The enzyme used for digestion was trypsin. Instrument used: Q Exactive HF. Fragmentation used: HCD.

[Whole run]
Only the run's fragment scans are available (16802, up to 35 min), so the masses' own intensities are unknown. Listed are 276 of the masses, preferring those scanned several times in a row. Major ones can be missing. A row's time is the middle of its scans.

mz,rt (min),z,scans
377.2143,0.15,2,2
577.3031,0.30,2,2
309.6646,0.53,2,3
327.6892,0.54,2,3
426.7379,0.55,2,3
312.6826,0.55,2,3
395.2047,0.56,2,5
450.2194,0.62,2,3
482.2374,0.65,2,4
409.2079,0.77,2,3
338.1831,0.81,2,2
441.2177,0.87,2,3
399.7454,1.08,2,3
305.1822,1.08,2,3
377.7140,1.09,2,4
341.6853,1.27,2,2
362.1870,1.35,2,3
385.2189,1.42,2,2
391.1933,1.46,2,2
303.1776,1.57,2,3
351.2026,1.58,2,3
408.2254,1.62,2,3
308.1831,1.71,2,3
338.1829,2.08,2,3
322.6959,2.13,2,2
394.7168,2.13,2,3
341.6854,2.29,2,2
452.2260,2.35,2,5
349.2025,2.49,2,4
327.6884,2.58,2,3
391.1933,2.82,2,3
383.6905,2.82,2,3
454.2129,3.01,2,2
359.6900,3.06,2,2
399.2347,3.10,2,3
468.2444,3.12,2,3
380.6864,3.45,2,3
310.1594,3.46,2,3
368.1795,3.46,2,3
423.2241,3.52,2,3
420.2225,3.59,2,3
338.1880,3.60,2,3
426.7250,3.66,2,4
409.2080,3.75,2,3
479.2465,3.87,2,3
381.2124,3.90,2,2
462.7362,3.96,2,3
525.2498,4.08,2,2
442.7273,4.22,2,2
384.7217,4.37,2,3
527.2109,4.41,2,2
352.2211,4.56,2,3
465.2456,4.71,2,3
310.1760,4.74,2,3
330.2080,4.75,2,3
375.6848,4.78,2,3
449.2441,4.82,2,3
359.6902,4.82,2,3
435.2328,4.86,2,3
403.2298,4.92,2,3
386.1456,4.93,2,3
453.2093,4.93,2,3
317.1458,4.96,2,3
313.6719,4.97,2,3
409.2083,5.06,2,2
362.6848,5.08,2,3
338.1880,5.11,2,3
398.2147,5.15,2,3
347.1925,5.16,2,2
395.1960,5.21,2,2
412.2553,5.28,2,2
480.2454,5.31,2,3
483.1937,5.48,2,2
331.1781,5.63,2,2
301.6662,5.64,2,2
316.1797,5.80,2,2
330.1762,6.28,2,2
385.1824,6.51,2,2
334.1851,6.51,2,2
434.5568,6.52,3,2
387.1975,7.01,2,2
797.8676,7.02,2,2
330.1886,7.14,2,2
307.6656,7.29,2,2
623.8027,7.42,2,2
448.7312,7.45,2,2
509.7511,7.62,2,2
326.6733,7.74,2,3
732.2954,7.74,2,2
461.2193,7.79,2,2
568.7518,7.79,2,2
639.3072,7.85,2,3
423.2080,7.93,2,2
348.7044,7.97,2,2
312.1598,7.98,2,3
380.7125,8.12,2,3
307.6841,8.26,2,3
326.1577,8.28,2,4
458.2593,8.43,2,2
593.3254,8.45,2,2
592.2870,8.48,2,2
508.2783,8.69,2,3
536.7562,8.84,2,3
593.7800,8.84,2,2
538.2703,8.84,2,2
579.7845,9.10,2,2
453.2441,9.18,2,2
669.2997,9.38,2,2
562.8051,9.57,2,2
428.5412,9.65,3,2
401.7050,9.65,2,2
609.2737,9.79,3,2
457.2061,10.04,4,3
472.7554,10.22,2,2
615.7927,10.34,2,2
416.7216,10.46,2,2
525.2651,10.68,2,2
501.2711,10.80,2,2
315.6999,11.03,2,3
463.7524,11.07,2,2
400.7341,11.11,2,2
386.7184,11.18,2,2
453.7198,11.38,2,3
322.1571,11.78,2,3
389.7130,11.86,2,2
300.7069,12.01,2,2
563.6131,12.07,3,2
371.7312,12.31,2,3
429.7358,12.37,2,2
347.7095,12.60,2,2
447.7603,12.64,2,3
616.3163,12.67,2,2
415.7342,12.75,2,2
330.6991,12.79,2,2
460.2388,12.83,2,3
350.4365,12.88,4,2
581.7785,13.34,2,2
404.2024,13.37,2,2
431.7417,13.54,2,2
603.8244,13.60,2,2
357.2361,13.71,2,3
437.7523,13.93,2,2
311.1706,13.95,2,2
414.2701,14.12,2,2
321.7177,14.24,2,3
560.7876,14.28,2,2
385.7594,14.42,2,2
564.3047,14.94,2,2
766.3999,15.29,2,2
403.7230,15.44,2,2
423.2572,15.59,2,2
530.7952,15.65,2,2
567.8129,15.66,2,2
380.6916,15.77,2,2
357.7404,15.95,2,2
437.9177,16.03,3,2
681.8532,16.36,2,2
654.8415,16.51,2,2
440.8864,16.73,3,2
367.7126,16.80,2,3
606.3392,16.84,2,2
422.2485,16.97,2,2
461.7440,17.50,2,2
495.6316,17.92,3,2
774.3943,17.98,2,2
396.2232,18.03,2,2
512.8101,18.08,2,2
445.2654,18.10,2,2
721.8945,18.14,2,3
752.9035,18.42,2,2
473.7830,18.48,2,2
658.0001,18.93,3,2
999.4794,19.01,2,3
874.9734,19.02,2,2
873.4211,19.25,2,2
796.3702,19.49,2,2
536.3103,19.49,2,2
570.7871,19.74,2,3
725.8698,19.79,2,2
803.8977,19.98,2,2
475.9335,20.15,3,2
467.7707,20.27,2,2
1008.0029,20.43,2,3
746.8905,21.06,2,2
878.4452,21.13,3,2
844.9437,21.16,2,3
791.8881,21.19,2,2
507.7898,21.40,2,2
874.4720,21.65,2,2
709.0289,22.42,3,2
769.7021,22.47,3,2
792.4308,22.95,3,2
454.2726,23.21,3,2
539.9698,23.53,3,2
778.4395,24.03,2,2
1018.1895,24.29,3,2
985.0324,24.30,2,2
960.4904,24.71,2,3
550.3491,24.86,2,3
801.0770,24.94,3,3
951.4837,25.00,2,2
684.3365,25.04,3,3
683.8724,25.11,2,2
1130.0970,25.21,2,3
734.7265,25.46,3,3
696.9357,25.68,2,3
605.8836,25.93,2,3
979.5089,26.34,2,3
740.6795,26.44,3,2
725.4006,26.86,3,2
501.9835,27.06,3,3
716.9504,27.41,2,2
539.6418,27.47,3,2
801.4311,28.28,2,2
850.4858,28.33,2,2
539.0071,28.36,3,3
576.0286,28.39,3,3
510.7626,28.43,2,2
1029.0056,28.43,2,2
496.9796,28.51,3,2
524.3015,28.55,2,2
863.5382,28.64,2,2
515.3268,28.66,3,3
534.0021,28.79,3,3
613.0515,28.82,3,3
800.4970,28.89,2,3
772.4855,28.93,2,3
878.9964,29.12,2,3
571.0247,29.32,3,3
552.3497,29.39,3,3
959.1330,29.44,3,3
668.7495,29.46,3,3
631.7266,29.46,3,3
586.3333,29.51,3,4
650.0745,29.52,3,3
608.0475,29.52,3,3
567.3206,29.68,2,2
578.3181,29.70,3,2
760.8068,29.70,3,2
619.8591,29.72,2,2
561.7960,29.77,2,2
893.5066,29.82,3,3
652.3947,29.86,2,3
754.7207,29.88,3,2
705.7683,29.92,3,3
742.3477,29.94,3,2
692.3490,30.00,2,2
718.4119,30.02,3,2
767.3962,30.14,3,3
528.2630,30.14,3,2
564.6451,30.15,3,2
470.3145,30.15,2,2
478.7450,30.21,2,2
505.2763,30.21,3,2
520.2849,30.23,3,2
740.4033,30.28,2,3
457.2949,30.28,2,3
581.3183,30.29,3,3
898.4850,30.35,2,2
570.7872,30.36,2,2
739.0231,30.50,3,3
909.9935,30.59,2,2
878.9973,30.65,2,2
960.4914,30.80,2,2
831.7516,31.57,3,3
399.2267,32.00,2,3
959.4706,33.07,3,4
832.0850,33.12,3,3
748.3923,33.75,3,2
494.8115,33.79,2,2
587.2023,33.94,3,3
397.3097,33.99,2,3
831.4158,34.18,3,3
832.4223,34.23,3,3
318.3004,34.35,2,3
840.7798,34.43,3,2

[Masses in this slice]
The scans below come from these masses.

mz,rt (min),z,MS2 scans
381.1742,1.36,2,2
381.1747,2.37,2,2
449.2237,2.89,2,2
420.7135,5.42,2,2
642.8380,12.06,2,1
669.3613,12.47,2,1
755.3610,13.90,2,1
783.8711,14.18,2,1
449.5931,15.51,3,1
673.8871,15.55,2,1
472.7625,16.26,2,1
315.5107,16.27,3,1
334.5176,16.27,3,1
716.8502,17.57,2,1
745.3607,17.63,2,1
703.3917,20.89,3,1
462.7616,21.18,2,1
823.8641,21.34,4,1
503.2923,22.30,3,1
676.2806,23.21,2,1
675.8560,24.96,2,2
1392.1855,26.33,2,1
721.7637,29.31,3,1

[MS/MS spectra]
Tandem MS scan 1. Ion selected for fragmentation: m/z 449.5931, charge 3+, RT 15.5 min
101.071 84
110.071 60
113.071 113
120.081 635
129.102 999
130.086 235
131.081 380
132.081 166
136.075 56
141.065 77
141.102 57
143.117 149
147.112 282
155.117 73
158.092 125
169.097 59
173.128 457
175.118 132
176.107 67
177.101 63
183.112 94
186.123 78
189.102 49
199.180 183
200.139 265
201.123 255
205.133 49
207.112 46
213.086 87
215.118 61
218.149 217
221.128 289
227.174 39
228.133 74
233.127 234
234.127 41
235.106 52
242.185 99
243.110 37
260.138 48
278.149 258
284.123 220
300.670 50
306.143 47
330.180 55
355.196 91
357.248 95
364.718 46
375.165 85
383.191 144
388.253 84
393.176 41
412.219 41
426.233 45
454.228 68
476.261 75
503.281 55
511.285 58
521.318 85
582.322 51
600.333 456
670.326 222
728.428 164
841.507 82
ID: (cam)-TFSIIKPDAVAK
Certainty: leaning, 65%
Peak identities: 147.112 [y1], 218.149 [y2], 388.253 [y4], 503.281 [y5], 600.333 [y6], 300.670 [y6^2], 728.428 [y7], 364.718 [y7^2], 841.507 [y8], 521.318 [y10^2], 306.143 [b2], 393.176 [b3], 129.102 [y1-18], 130.086 [y1-17], 200.139 [y2-18], 201.123 [y2-17], 582.322 [y6-18], 375.165 [b3-18], 131.081 [a1], 278.149 [a2], 284.123 [internal PDA], 383.191 [internal PDAV], 412.219 [internal KPDA], 454.228 [internal PDAVA], 120.081 [imm. F]

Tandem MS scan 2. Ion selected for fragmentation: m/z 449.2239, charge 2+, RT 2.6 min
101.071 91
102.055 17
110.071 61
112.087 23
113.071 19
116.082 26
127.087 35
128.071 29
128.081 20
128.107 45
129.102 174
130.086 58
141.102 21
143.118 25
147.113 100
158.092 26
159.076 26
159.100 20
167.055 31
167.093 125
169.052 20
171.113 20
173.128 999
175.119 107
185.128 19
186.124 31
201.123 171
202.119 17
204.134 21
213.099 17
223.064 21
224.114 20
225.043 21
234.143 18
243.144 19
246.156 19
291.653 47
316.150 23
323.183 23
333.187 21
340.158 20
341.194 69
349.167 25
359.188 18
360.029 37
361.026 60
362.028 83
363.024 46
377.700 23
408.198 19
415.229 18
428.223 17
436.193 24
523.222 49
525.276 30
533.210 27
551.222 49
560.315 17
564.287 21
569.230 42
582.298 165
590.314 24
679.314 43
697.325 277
ID: TVDGPSH(cam)K
Certainty: leaning, 75%
Peak identities: 147.113 [y1], 341.194 [y2], 428.223 [y3], 525.276 [y4], 582.298 [y5], 291.653 [y5^2], 697.325 [y6], 349.167 [y6^2], 201.123 [b2], 316.150 [b3], 129.102 [y1-18], 130.086 [y1-17], 323.183 [y2-18], 564.287 [y5-18], 679.314 [y6-18], 340.158 [y6-18^2], 173.128 [a2], 436.193 [internal GPSH(cam)], 110.071 [imm. H]

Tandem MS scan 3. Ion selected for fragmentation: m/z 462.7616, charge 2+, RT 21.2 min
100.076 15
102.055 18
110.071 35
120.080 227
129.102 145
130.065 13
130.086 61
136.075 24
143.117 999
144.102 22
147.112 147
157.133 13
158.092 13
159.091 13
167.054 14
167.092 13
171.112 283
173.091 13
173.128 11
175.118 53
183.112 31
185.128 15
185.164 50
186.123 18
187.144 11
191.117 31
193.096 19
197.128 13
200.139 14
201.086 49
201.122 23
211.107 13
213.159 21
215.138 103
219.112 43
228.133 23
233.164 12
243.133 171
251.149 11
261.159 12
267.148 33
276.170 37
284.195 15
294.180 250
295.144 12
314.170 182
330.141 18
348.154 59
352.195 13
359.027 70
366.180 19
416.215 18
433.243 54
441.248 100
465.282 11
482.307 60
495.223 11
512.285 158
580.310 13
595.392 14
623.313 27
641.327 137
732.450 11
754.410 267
ID: VAIEHLDK
Certainty: tentative, 45%
Peak identities: 147.112 [y1], 512.285 [y4], 641.327 [y5], 754.410 [y6], 171.112 [b2], 284.195 [b3], 129.102 [y1-18], 130.086 [y1-17], 623.313 [y5-18], 143.117 [a2], 157.133 [internal AI-28], 185.128 [internal AI], 215.138 [internal IE-28], 243.133 [internal IE], 251.149 [internal HL], 314.170 [internal AIE], 495.223 [internal EHLD], 102.055 [imm. E], 110.071 [imm. H]

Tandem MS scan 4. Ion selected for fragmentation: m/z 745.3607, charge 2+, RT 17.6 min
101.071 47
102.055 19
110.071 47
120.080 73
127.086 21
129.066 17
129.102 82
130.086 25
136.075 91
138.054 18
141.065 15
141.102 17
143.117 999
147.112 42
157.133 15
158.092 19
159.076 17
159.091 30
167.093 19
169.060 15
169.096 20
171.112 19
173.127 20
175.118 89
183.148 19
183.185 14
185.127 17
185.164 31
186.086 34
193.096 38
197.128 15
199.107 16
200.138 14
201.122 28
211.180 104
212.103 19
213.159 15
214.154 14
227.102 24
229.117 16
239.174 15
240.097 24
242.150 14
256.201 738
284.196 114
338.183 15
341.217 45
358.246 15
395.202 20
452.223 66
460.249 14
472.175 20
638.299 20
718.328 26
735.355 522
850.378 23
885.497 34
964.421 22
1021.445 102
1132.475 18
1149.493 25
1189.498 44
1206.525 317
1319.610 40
ID: (cam)-LIGQGNDPWGGYR
Certainty: fairly confident, 90%
Peak identities: 175.118 [y1], 338.183 [y2], 395.202 [y3], 452.223 [y4], 638.299 [y5], 735.355 [y6], 850.378 [y7], 964.421 [y8], 1021.445 [y9], 1149.493 [y10], 1206.525 [y11], 1319.610 [y12], 171.112 [b1], 284.196 [b2], 341.217 [b3], 158.092 [y1-17], 718.328 [y6-17], 1132.475 [y10-17], 1189.498 [y11-17], 143.117 [a1], 256.201 [a2], 186.086 [internal GQ], 101.071 [imm. Q], 136.075 [imm. Y], 159.091 [imm. W]

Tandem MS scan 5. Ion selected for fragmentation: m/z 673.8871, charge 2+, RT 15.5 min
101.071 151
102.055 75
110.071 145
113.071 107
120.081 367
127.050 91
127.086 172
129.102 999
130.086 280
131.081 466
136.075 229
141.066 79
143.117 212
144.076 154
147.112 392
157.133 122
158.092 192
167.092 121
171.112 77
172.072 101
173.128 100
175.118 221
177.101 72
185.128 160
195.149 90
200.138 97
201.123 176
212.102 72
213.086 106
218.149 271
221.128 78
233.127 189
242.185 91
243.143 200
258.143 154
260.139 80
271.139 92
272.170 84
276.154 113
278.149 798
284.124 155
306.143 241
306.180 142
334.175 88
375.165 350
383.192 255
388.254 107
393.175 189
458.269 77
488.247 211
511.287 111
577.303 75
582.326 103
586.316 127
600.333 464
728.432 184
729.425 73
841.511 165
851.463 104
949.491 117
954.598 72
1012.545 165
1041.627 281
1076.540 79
ID: (cam)-TFSIIKPDAVAK
Certainty: leaning, 75%
Peak identities: 147.112 [y1], 218.149 [y2], 388.254 [y4], 600.333 [y6], 728.432 [y7], 841.511 [y8], 954.598 [y9], 1041.627 [y10], 306.143 [b2], 393.175 [b3], 129.102 [y1-18], 130.086 [y1-17], 200.138 [y2-18], 201.123 [y2-17], 582.326 [y6-18], 375.165 [b3-18], 488.247 [b4-18], 729.425 [b6-18], 1012.545 [b9-18], 131.081 [a1], 278.149 [a2], 143.117 [internal AV-28], 171.112 [internal AV], 213.086 [internal PD], 242.185 [internal IK], 284.124 [internal PDA], 383.192 [internal PDAV], 120.081 [imm. F]

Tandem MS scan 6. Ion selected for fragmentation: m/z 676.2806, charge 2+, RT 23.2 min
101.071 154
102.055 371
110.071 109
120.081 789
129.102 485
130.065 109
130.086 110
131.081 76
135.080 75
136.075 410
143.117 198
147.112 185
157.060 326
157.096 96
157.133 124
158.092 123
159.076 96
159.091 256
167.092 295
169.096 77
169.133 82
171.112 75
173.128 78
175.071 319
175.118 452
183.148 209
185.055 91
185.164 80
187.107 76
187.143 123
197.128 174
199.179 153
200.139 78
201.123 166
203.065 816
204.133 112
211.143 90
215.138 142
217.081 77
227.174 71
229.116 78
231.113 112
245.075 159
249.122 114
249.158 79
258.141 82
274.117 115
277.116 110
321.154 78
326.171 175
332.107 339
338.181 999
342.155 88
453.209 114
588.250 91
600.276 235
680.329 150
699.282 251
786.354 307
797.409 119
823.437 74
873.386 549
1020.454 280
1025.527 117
ID: SDEFSWFDYR
Certainty: confident, 99%
Peak identities: 175.118 [y1], 338.181 [y2], 453.209 [y3], 600.276 [y4], 786.354 [y5], 873.386 [y6], 1020.454 [y7], 203.065 [b2], 332.107 [b3], 158.092 [y1-17], 321.154 [y2-17], 185.055 [b2-18], 175.071 [a2], 217.081 [internal DE-28], 245.075 [internal DE], 249.122 [internal EF-28], 274.117 [internal SW], 277.116 [internal EF], 102.055 [imm. E], 120.081 [imm. F], 136.075 [imm. Y], 159.091 [imm. W]

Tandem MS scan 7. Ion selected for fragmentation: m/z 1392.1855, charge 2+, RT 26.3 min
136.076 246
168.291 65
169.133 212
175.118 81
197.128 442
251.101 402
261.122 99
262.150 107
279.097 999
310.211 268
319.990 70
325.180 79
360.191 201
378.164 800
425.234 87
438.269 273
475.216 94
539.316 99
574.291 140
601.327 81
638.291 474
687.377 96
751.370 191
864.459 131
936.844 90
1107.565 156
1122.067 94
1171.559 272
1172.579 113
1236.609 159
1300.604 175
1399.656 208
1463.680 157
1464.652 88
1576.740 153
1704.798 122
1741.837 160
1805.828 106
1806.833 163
ID: DYVYPVLQTGALYEGSYLLGTSM(ox)AR
Certainty: confident, 99%
Peak identities: 175.118 [y1], 751.370 [y7], 864.459 [y8], 1171.559 [y11], 1300.604 [y12], 1463.680 [y13], 1576.740 [y14], 1704.798 [y16], 1122.067 [y21^2], 279.097 [b2], 378.164 [b3], 638.291 [b5], 574.291 [y6-64], 687.377 [y7-64], 1236.609 [y12-64], 251.101 [a2], 169.133 [internal PV-28], 197.128 [internal PV], 261.122 [internal YP], 310.211 [internal PVL], 360.191 [internal VYP], 438.269 [internal PVLQ], 539.316 [internal PVLQT], 136.076 [imm. Y]

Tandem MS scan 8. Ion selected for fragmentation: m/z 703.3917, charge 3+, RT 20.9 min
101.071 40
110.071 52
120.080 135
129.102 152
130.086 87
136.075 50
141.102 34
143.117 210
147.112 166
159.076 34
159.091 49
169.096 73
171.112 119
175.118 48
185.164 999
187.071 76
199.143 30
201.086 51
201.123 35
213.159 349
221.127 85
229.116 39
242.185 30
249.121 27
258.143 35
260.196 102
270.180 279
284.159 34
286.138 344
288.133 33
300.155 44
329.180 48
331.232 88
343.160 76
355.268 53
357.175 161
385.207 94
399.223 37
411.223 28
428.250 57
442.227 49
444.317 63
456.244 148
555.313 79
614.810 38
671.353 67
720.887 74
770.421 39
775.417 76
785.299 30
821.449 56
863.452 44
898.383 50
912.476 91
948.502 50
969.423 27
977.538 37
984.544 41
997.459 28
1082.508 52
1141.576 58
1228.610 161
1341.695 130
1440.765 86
ID: IVGIDAVVLSTQHSEDIALK
Certainty: confident, 99%
Peak identities: 147.112 [y1], 260.196 [y2], 331.232 [y3], 444.317 [y4], 775.417 [y7], 912.476 [y8], 1141.576 [y10], 1228.610 [y11], 614.810 [y11^2], 1341.695 [y12], 671.353 [y12^2], 1440.765 [y13], 720.887 [y13^2], 770.421 [y14^2], 863.452 [y16^2], 948.502 [y18^2], 213.159 [b2], 270.180 [b3], 129.102 [y1-18], 130.086 [y1-17], 185.164 [a2], 242.185 [a3], 143.117 [internal GI-28], 159.076 [internal DA-28], 171.112 [internal GI], 187.071 [internal DA], 199.143 [internal VV], 201.123 [internal LS], 229.116 [internal ID], 286.138 [internal GID], 300.155 [internal IDA], 357.175 [internal GIDA], 385.207 [internal VGID], 399.223 [internal IDAV], 101.071 [imm. Q], 110.071 [imm. H]

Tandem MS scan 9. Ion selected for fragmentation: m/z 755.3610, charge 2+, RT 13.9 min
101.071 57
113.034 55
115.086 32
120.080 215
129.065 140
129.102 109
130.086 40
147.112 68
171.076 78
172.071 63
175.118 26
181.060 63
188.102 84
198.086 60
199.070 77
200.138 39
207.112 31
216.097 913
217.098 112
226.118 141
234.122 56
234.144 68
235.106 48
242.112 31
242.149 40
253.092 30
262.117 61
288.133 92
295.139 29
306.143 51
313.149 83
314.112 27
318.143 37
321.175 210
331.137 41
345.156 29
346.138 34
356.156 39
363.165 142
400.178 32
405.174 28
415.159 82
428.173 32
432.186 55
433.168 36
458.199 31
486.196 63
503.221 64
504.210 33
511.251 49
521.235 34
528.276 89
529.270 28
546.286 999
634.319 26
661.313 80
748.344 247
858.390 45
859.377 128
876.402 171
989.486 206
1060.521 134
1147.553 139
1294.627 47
ID: TNFSALQSDPQSSK
Certainty: confident, 99%
Peak identities: 147.112 [y1], 234.144 [y2], 321.175 [y3], 546.286 [y5], 661.313 [y6], 748.344 [y7], 876.402 [y8], 989.486 [y9], 1060.521 [y10], 1147.553 [y11], 1294.627 [y12], 216.097 [b2], 363.165 [b3], 521.235 [b5], 634.319 [b6], 129.102 [y1-18], 130.086 [y1-17], 528.276 [y5-18], 858.390 [y8-18], 859.377 [y8-17], 198.086 [b2-18], 199.070 [b2-17], 345.156 [b3-18], 346.138 [b3-17], 432.186 [b4-18], 433.168 [b4-17], 503.221 [b5-18], 504.210 [b5-17], 188.102 [a2], 207.112 [internal FS-28], 217.098 [internal FS-18], 226.118 [internal PQ], 234.122 [internal NF-28], 235.106 [internal FS], 242.149 [internal LQ], 262.117 [internal NF], 288.133 [internal FSA-18], 295.139 [internal PQS-18], 306.143 [internal FSA], 313.149 [internal PQS], 400.178 [internal PQSS], 428.173 [internal QSDP], 101.071 [imm. Q], 120.080 [imm. F]

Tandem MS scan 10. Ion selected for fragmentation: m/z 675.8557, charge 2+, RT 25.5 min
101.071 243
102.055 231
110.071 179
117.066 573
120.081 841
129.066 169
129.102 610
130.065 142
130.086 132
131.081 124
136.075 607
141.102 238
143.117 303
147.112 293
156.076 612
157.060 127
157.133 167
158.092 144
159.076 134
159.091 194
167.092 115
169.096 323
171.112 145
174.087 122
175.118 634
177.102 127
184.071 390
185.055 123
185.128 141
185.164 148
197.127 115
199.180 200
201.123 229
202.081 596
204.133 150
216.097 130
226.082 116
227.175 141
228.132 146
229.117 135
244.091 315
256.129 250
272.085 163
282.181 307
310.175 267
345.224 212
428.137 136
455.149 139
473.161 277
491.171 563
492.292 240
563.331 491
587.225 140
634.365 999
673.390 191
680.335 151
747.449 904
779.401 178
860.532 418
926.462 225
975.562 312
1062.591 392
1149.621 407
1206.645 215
ID: (cam)-SGSSDLLAAFGIR
Certainty: fairly confident, 85%
Peak identities: 175.118 [y1], 345.224 [y3], 492.292 [y4], 563.331 [y5], 634.365 [y6], 747.449 [y7], 860.532 [y8], 975.562 [y9], 1062.591 [y10], 1149.621 [y11], 1206.645 [y12], 202.081 [b2], 491.171 [b5], 158.092 [y1-17], 184.071 [b2-18], 473.161 [b5-18], 117.066 [a1], 174.087 [a2], 143.117 [internal GI-28], 157.133 [internal LA-28], 171.112 [internal GI], 185.128 [internal LA], 199.180 [internal LL-28], 201.123 [internal DL-28], 227.175 [internal LL], 229.117 [internal DL], 120.081 [imm. F]

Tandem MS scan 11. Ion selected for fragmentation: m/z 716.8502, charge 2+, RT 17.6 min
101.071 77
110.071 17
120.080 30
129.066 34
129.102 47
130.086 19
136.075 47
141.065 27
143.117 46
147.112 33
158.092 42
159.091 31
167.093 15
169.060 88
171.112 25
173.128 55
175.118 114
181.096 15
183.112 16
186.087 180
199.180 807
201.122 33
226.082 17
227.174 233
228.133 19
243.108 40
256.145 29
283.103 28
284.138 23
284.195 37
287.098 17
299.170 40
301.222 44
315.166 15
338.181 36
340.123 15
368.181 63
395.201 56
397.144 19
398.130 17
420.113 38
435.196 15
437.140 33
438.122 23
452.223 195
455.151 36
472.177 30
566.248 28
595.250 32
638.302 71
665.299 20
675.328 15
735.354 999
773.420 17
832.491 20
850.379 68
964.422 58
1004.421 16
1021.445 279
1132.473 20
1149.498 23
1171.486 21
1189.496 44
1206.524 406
Relative to scan 4, this peptide measures about 57.02 Da lighter. The peaks in common include scan 4's y4, y5, y6, y7, y8, y9, y10 and y11. Shifted by that mass: scan 4's b2 to 227.174, b3 to 284.195.
ID: LIGQGNDPWGGYR
Certainty: confident, 99%
Peak identities: 175.118 [y1], 338.181 [y2], 395.201 [y3], 452.223 [y4], 638.302 [y5], 735.354 [y6], 368.181 [y6^2], 850.379 [y7], 964.422 [y8], 1021.445 [y9], 1149.498 [y10], 1206.524 [y11], 227.174 [b2], 284.195 [b3], 158.092 [y1-17], 435.196 [y4-17], 1004.421 [y9-17], 1132.473 [y10-17], 566.248 [y10-18^2], 1189.496 [y11-17], 595.250 [y11-17^2], 199.180 [a2], 143.117 [internal IG-28], 171.112 [internal IG], 186.087 [internal GQ], 243.108 [internal GQG], 256.145 [internal PW-28], 284.138 [internal PW], 287.098 [internal GND], 299.170 [internal IGQ], 101.071 [imm. Q], 136.075 [imm. Y], 159.091 [imm. W]

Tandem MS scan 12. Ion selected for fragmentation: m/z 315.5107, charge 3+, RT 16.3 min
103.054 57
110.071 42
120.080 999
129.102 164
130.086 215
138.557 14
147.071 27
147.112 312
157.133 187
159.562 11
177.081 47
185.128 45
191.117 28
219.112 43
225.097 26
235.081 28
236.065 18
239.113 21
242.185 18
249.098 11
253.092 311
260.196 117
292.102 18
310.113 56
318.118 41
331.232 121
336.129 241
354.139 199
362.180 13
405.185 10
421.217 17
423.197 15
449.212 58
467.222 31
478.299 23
ID: DHTLFALK
Certainty: confident, 99%
Peak identities: 147.112 [y1], 260.196 [y2], 331.232 [y3], 478.299 [y4], 253.092 [b2], 354.139 [b3], 467.222 [b4], 129.102 [y1-18], 130.086 [y1-17], 242.185 [y2-18], 235.081 [b2-18], 336.129 [b3-18], 449.212 [b4-18], 225.097 [a2], 157.133 [internal AL-28], 185.128 [internal AL], 191.117 [internal FA-28], 219.112 [internal FA], 239.113 [internal HT], 110.071 [imm. H], 120.080 [imm. F]

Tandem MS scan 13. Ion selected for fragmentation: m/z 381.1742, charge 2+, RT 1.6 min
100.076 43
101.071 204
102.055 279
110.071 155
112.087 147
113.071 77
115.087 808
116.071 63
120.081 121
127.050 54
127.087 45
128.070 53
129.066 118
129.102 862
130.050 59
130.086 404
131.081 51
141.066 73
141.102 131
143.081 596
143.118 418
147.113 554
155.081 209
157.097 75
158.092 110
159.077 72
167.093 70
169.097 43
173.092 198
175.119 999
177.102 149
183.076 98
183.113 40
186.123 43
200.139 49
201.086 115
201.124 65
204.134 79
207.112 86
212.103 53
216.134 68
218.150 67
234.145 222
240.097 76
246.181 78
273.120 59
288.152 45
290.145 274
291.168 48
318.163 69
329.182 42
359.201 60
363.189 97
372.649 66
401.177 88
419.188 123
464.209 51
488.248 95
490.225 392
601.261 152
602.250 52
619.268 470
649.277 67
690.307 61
ID: AAEAEDR
Certainty: confident, 99%
Peak identities: 175.119 [y1], 290.145 [y2], 419.188 [y3], 490.225 [y4], 619.268 [y5], 690.307 [y6], 143.081 [b2], 158.092 [y1-17], 273.120 [y2-17], 401.177 [y3-18], 601.261 [y5-18], 115.087 [a2], 102.055 [imm. E], 112.087 [imm. R-17]

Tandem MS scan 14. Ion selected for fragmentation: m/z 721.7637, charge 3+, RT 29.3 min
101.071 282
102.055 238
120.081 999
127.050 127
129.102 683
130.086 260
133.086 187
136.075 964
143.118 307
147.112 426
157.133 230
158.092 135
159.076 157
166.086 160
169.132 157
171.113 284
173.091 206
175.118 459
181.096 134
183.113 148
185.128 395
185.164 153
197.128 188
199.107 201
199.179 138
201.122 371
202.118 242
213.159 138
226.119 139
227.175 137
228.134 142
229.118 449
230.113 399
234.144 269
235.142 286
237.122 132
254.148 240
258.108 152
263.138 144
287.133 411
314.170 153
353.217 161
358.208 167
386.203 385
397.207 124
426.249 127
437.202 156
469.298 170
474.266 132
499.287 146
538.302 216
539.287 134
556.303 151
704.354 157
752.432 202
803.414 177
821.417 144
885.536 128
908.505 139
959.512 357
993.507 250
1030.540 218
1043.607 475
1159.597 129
ID: (cam)-TAGVLGPVVGVIGTLQALEAIK
Certainty: fairly confident, 90%
Peak identities: 147.112 [y1], 885.536 [y8], 1043.607 [y10], 159.076 [b1], 230.113 [b2], 287.133 [b3], 386.203 [b4], 499.287 [b5], 556.303 [b6], 752.432 [b8], 908.505 [b10], 129.102 [y1-18], 130.086 [y1-17], 538.302 [b6-18], 202.118 [a2], 358.208 [a4], 228.134 [internal AGV], 254.148 [internal GPV], 314.170 [internal ALE], 353.217 [internal GPVV], 101.071 [imm. Q], 102.055 [imm. E]

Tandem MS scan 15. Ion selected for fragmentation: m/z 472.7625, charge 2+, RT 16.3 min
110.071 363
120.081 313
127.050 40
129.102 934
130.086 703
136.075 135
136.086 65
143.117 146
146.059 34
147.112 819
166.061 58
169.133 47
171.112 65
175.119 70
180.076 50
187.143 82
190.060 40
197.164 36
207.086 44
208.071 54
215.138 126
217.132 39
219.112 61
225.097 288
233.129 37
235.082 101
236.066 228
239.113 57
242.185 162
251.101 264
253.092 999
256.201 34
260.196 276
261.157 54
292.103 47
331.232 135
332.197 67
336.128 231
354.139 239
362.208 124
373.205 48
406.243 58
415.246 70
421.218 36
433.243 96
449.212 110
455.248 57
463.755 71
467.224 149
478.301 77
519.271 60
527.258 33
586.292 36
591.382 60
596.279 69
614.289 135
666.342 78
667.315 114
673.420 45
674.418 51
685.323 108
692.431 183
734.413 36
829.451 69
The same neutral mass as scan 12, in a different charge state and at about the same time. Shared peaks include that scan's b2, b3, b4, y1, y2, y3 and y4.
ID: DHTLFALK
Certainty: confident, 99%
Peak identities: 147.112 [y1], 260.196 [y2], 331.232 [y3], 478.301 [y4], 591.382 [y5], 692.431 [y6], 415.246 [y7^2], 253.092 [b2], 354.139 [b3], 467.224 [b4], 614.289 [b5], 685.323 [b6], 129.102 [y1-18], 130.086 [y1-17], 242.185 [y2-18], 674.418 [y6-18], 406.243 [y7-18^2], 235.082 [b2-18], 336.128 [b3-18], 449.212 [b4-18], 596.279 [b5-18], 667.315 [b6-18], 225.097 [a2], 586.292 [a5], 463.755 [prec-18^2], 187.143 [internal TL-28], 215.138 [internal TL], 219.112 [internal FA], 239.113 [internal HT], 261.157 [internal LF], 332.197 [internal LFA], 362.208 [internal TLF], 433.243 [internal TLFA], 110.071 [imm. H], 120.081 [imm. F]

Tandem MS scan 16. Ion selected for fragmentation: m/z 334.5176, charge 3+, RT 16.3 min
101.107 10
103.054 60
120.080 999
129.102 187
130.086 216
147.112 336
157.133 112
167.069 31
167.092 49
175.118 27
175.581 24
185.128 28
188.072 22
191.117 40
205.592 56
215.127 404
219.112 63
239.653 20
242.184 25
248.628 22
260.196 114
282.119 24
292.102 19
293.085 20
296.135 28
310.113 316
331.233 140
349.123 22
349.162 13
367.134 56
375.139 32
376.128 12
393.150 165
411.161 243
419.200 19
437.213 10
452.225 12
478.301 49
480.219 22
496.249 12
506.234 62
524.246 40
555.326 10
ID: DH(cam)TLFALK
Certainty: doubtful, 35%
Other contenders: (cam)-DHTLFALK - doubtful, 35%
The peaks do not settle the modification site.
Peak identities, taking the likeliest candidate: 147.112 [y1], 260.196 [y2], 331.233 [y3], 478.301 [y4], 239.653 [y4^2], 310.113 [b2], 411.161 [b3], 524.246 [b4], 129.102 [y1-18], 130.086 [y1-17], 242.184 [y2-18], 292.102 [b2-18], 393.150 [b3-18], 506.234 [b4-18], 282.119 [a2], 496.249 [a4], 157.133 [internal AL-28], 185.128 [internal AL], 191.117 [internal FA-28], 219.112 [internal FA], 296.135 [internal H(cam)T], 101.107 [imm. K], 120.080 [imm. F]

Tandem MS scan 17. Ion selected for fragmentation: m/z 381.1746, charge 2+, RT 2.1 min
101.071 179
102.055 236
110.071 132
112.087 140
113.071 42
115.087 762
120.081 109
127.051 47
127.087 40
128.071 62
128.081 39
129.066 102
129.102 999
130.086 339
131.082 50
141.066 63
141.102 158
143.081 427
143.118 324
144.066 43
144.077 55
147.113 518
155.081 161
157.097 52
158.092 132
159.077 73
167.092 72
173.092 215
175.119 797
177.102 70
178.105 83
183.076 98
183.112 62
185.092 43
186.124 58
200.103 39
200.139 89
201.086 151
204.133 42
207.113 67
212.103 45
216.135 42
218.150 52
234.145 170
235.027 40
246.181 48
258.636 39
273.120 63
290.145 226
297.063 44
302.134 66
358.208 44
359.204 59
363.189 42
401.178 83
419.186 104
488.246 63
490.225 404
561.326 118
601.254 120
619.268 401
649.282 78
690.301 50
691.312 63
The same precursor as scan 13. The peaks in common include that scan's b2, y1, y2, y3, y4, y5 and y6.
ID: AAEAEDR
Certainty: confident, 99%
Peak identities: 175.119 [y1], 290.145 [y2], 419.186 [y3], 490.225 [y4], 619.268 [y5], 690.301 [y6], 143.081 [b2], 158.092 [y1-17], 273.120 [y2-17], 401.178 [y3-18], 601.254 [y5-18], 115.087 [a2], 102.055 [imm. E], 112.087 [imm. R-17]

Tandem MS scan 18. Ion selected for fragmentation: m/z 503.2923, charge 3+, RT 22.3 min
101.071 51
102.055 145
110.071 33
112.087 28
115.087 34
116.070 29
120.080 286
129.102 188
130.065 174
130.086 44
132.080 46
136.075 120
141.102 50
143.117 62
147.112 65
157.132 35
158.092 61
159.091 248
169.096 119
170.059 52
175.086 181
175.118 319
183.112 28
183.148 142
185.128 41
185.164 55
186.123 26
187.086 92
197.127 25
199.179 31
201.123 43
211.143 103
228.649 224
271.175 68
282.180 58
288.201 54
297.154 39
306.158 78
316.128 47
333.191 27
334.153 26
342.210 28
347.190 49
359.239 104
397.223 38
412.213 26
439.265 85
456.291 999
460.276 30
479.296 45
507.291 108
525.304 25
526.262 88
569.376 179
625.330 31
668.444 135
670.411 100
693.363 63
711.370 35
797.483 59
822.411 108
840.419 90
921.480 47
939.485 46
ID: EGKPIWEVLPALR
Certainty: confident, 99%
Peak identities: 175.118 [y1], 288.201 [y2], 359.239 [y3], 456.291 [y4], 228.649 [y4^2], 569.376 [y5], 668.444 [y6], 797.483 [y7], 460.276 [y12^3], 412.213 [b4], 525.304 [b5], 711.370 [b6], 840.419 [b7], 939.485 [b8], 158.092 [y1-17], 271.175 [y2-17], 342.210 [y3-17], 439.265 [y4-17], 297.154 [b3-18], 507.291 [b5-18], 693.363 [b6-18], 347.190 [b6-18^2], 822.411 [b7-18], 921.480 [b8-18], 102.055 [a1], 141.102 [internal PA-28], 157.132 [internal AL-28], 169.096 [internal PA], 183.148 [internal PI-28], 185.128 [internal AL], 186.123 [internal GK], 211.143 [internal PI], 282.180 [internal LPA], 316.128 [internal WE], 397.223 [internal PIW], 526.262 [internal PIWE], 625.330 [internal PIWEV], 112.087 [imm. R-17], 159.091 [imm. W]

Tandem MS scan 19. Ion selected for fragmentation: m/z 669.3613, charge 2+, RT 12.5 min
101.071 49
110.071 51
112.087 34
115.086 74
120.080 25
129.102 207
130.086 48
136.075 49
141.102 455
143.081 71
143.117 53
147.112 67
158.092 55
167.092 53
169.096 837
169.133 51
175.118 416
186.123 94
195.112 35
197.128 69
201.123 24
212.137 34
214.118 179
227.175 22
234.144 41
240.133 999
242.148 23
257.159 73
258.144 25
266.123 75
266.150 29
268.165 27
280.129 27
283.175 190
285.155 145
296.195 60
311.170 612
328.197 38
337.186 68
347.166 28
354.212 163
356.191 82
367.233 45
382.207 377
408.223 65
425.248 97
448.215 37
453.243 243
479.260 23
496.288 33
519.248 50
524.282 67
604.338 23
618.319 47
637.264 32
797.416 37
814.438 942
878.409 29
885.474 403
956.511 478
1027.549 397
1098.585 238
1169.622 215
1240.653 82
ID: AH(cam)GGEQIQIISK
Certainty: doubtful, 25%
Other contenders: (cam)-AHGGEQIQIISK - doubtful, 10%
The peaks do not settle the modification site.
Peak identities, taking the likeliest candidate: 147.112 [y1], 234.144 [y2], 266.123 [b2], 637.264 [b6], 878.409 [b8], 129.102 [y1-18], 130.086 [y1-17], 101.071 [imm. Q], 110.071 [imm. H]

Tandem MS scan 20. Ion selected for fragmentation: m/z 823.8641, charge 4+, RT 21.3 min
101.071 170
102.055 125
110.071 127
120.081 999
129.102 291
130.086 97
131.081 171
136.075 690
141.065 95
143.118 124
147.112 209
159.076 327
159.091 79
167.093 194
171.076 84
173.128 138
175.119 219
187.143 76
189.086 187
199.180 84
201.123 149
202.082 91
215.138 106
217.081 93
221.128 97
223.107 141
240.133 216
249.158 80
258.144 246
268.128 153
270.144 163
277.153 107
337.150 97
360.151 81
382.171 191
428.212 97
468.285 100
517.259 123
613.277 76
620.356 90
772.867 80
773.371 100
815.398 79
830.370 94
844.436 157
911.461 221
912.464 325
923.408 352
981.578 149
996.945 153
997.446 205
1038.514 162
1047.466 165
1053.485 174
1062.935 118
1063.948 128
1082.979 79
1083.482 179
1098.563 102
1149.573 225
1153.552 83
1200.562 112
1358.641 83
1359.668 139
ID: SANSLYSEEFATFGEDEVYDH(cam)SHAGGFIR
Certainty: doubtful, 35%
Peak identities: 175.119 [y1], 620.356 [y6], 844.436 [y8], 1038.514 [y9], 1153.552 [y10], 772.867 [y13^2], 830.370 [y14^2], 923.408 [y16^2], 996.945 [y17^2], 1047.466 [y18^2], 1082.979 [y19^2], 159.076 [b2], 360.151 [b4], 141.065 [b2-18], 131.081 [a2], 102.055 [imm. E], 110.071 [imm. H], 120.081 [imm. F], 136.075 [imm. Y], 773.371 [y13^2 isotope], 997.446 [y17^2 isotope], 1083.482 [y19^2 isotope]

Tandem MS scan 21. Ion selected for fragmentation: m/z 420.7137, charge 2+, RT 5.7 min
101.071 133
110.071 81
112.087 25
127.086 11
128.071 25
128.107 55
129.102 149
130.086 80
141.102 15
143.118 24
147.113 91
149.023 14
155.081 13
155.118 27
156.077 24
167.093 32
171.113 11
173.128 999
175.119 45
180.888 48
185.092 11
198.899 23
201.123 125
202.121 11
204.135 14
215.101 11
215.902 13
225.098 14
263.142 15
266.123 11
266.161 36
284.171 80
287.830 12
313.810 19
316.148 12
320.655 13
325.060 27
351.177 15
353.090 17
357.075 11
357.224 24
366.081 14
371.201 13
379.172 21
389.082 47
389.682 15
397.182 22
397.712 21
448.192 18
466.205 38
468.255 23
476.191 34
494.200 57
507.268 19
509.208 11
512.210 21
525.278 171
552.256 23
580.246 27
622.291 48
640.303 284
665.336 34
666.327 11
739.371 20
ID: TVDGPSHK
Certainty: confident, 99%
Peak identities: 147.113 [y1], 284.171 [y2], 371.201 [y3], 468.255 [y4], 525.278 [y5], 263.142 [y5^2], 640.303 [y6], 320.655 [y6^2], 739.371 [y7], 201.123 [b2], 316.148 [b3], 129.102 [y1-18], 130.086 [y1-17], 266.161 [y2-18], 507.268 [y5-18], 622.291 [y6-18], 173.128 [a2], 127.086 [internal GP-28], 155.081 [internal GP], 185.092 [internal PS], 215.101 [internal VD], 225.098 [internal SH], 379.172 [internal GPSH], 110.071 [imm. H]

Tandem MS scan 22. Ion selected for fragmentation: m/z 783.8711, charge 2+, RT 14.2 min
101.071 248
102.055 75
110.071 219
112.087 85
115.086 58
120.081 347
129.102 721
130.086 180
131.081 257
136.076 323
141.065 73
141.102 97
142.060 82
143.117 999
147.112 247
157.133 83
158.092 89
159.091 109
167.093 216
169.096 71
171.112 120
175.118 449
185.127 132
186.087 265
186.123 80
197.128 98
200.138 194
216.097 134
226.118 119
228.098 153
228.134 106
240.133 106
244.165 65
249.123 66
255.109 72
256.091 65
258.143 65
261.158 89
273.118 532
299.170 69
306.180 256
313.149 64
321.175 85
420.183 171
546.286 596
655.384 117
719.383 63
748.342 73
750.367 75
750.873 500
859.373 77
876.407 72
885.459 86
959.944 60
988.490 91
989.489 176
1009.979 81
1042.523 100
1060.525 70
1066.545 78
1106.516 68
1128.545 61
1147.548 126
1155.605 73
Relative to scan 9, the neutral mass is about 57.02 Da heavier. Recurring here: scan 9's y1, y3, y5, y7, y8, y9, y10 and y11. Moved by the same mass: scan 9's b2 to 273.118, b3 to 420.183.
ID: (cam)-TNFSALQSDPQSSK
Certainty: leaning, 70%
Peak identities: 147.112 [y1], 321.175 [y3], 546.286 [y5], 748.342 [y7], 876.407 [y8], 989.489 [y9], 1060.525 [y10], 1147.548 [y11], 273.118 [b2], 420.183 [b3], 129.102 [y1-18], 130.086 [y1-17], 859.373 [y8-17], 1042.523 [y10-18], 255.109 [b2-18], 256.091 [b2-17], 131.081 [a1], 313.149 [internal PQS], 101.071 [imm. Q], 120.081 [imm. F]

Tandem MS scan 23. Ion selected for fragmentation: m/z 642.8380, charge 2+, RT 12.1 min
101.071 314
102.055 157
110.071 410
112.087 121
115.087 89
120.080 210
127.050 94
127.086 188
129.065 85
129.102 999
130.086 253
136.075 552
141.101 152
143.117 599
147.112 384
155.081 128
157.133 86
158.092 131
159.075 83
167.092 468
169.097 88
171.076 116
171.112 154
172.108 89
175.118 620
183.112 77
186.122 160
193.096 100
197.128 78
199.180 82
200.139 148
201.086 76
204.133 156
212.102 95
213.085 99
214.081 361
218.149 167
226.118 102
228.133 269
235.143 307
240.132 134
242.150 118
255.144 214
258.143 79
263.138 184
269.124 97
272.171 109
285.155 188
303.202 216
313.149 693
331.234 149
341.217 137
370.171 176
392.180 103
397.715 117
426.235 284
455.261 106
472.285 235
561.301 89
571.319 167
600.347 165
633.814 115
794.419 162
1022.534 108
ID: YVEVH(cam)QPLSR
Certainty: fairly confident, 90%
Peak identities: 175.118 [y1], 472.285 [y4], 600.347 [y5], 794.419 [y6], 397.715 [y6^2], 1022.534 [y8], 561.301 [y9^2], 263.138 [b2], 392.180 [b3], 158.092 [y1-17], 455.261 [y4-17], 235.143 [a2], 426.235 [internal QPLS], 101.071 [imm. Q], 102.055 [imm. E], 110.071 [imm. H], 112.087 [imm. R-17], 136.075 [imm. Y]

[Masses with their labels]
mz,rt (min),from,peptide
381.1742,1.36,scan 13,AAEAEDR
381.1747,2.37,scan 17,AAEAEDR
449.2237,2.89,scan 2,TVDGPSH(cam)K (uncertain)
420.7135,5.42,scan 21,TVDGPSHK
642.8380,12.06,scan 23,YVEVH(cam)QPLSR
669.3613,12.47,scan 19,AH(cam)GGEQIQIISK (only a guess)
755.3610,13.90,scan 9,TNFSALQSDPQSSK
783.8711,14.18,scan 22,(cam)-TNFSALQSDPQSSK (uncertain)
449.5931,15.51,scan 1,(cam)-TFSIIKPDAVAK (uncertain)
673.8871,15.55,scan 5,(cam)-TFSIIKPDAVAK (uncertain)
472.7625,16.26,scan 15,DHTLFALK
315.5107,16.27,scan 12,DHTLFALK
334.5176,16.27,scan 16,DH(cam)TLFALK (only a guess)
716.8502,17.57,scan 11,LIGQGNDPWGGYR
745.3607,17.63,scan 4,(cam)-LIGQGNDPWGGYR
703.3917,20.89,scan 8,IVGIDAVVLSTQHSEDIALK
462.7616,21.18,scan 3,VAIEHLDK (only a guess)
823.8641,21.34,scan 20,SANSLYSEEFATFGEDEVYDH(cam)SHAGGFIR (only a guess)
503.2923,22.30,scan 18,EGKPIWEVLPALR
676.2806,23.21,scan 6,SDEFSWFDYR
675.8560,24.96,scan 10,(cam)-SGSSDLLAAFGIR
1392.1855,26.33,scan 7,DYVYPVLQTGALYEGSYLLGTSM(ox)AR
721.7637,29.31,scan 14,(cam)-TAGVLGPVVGVIGTLQALEAIK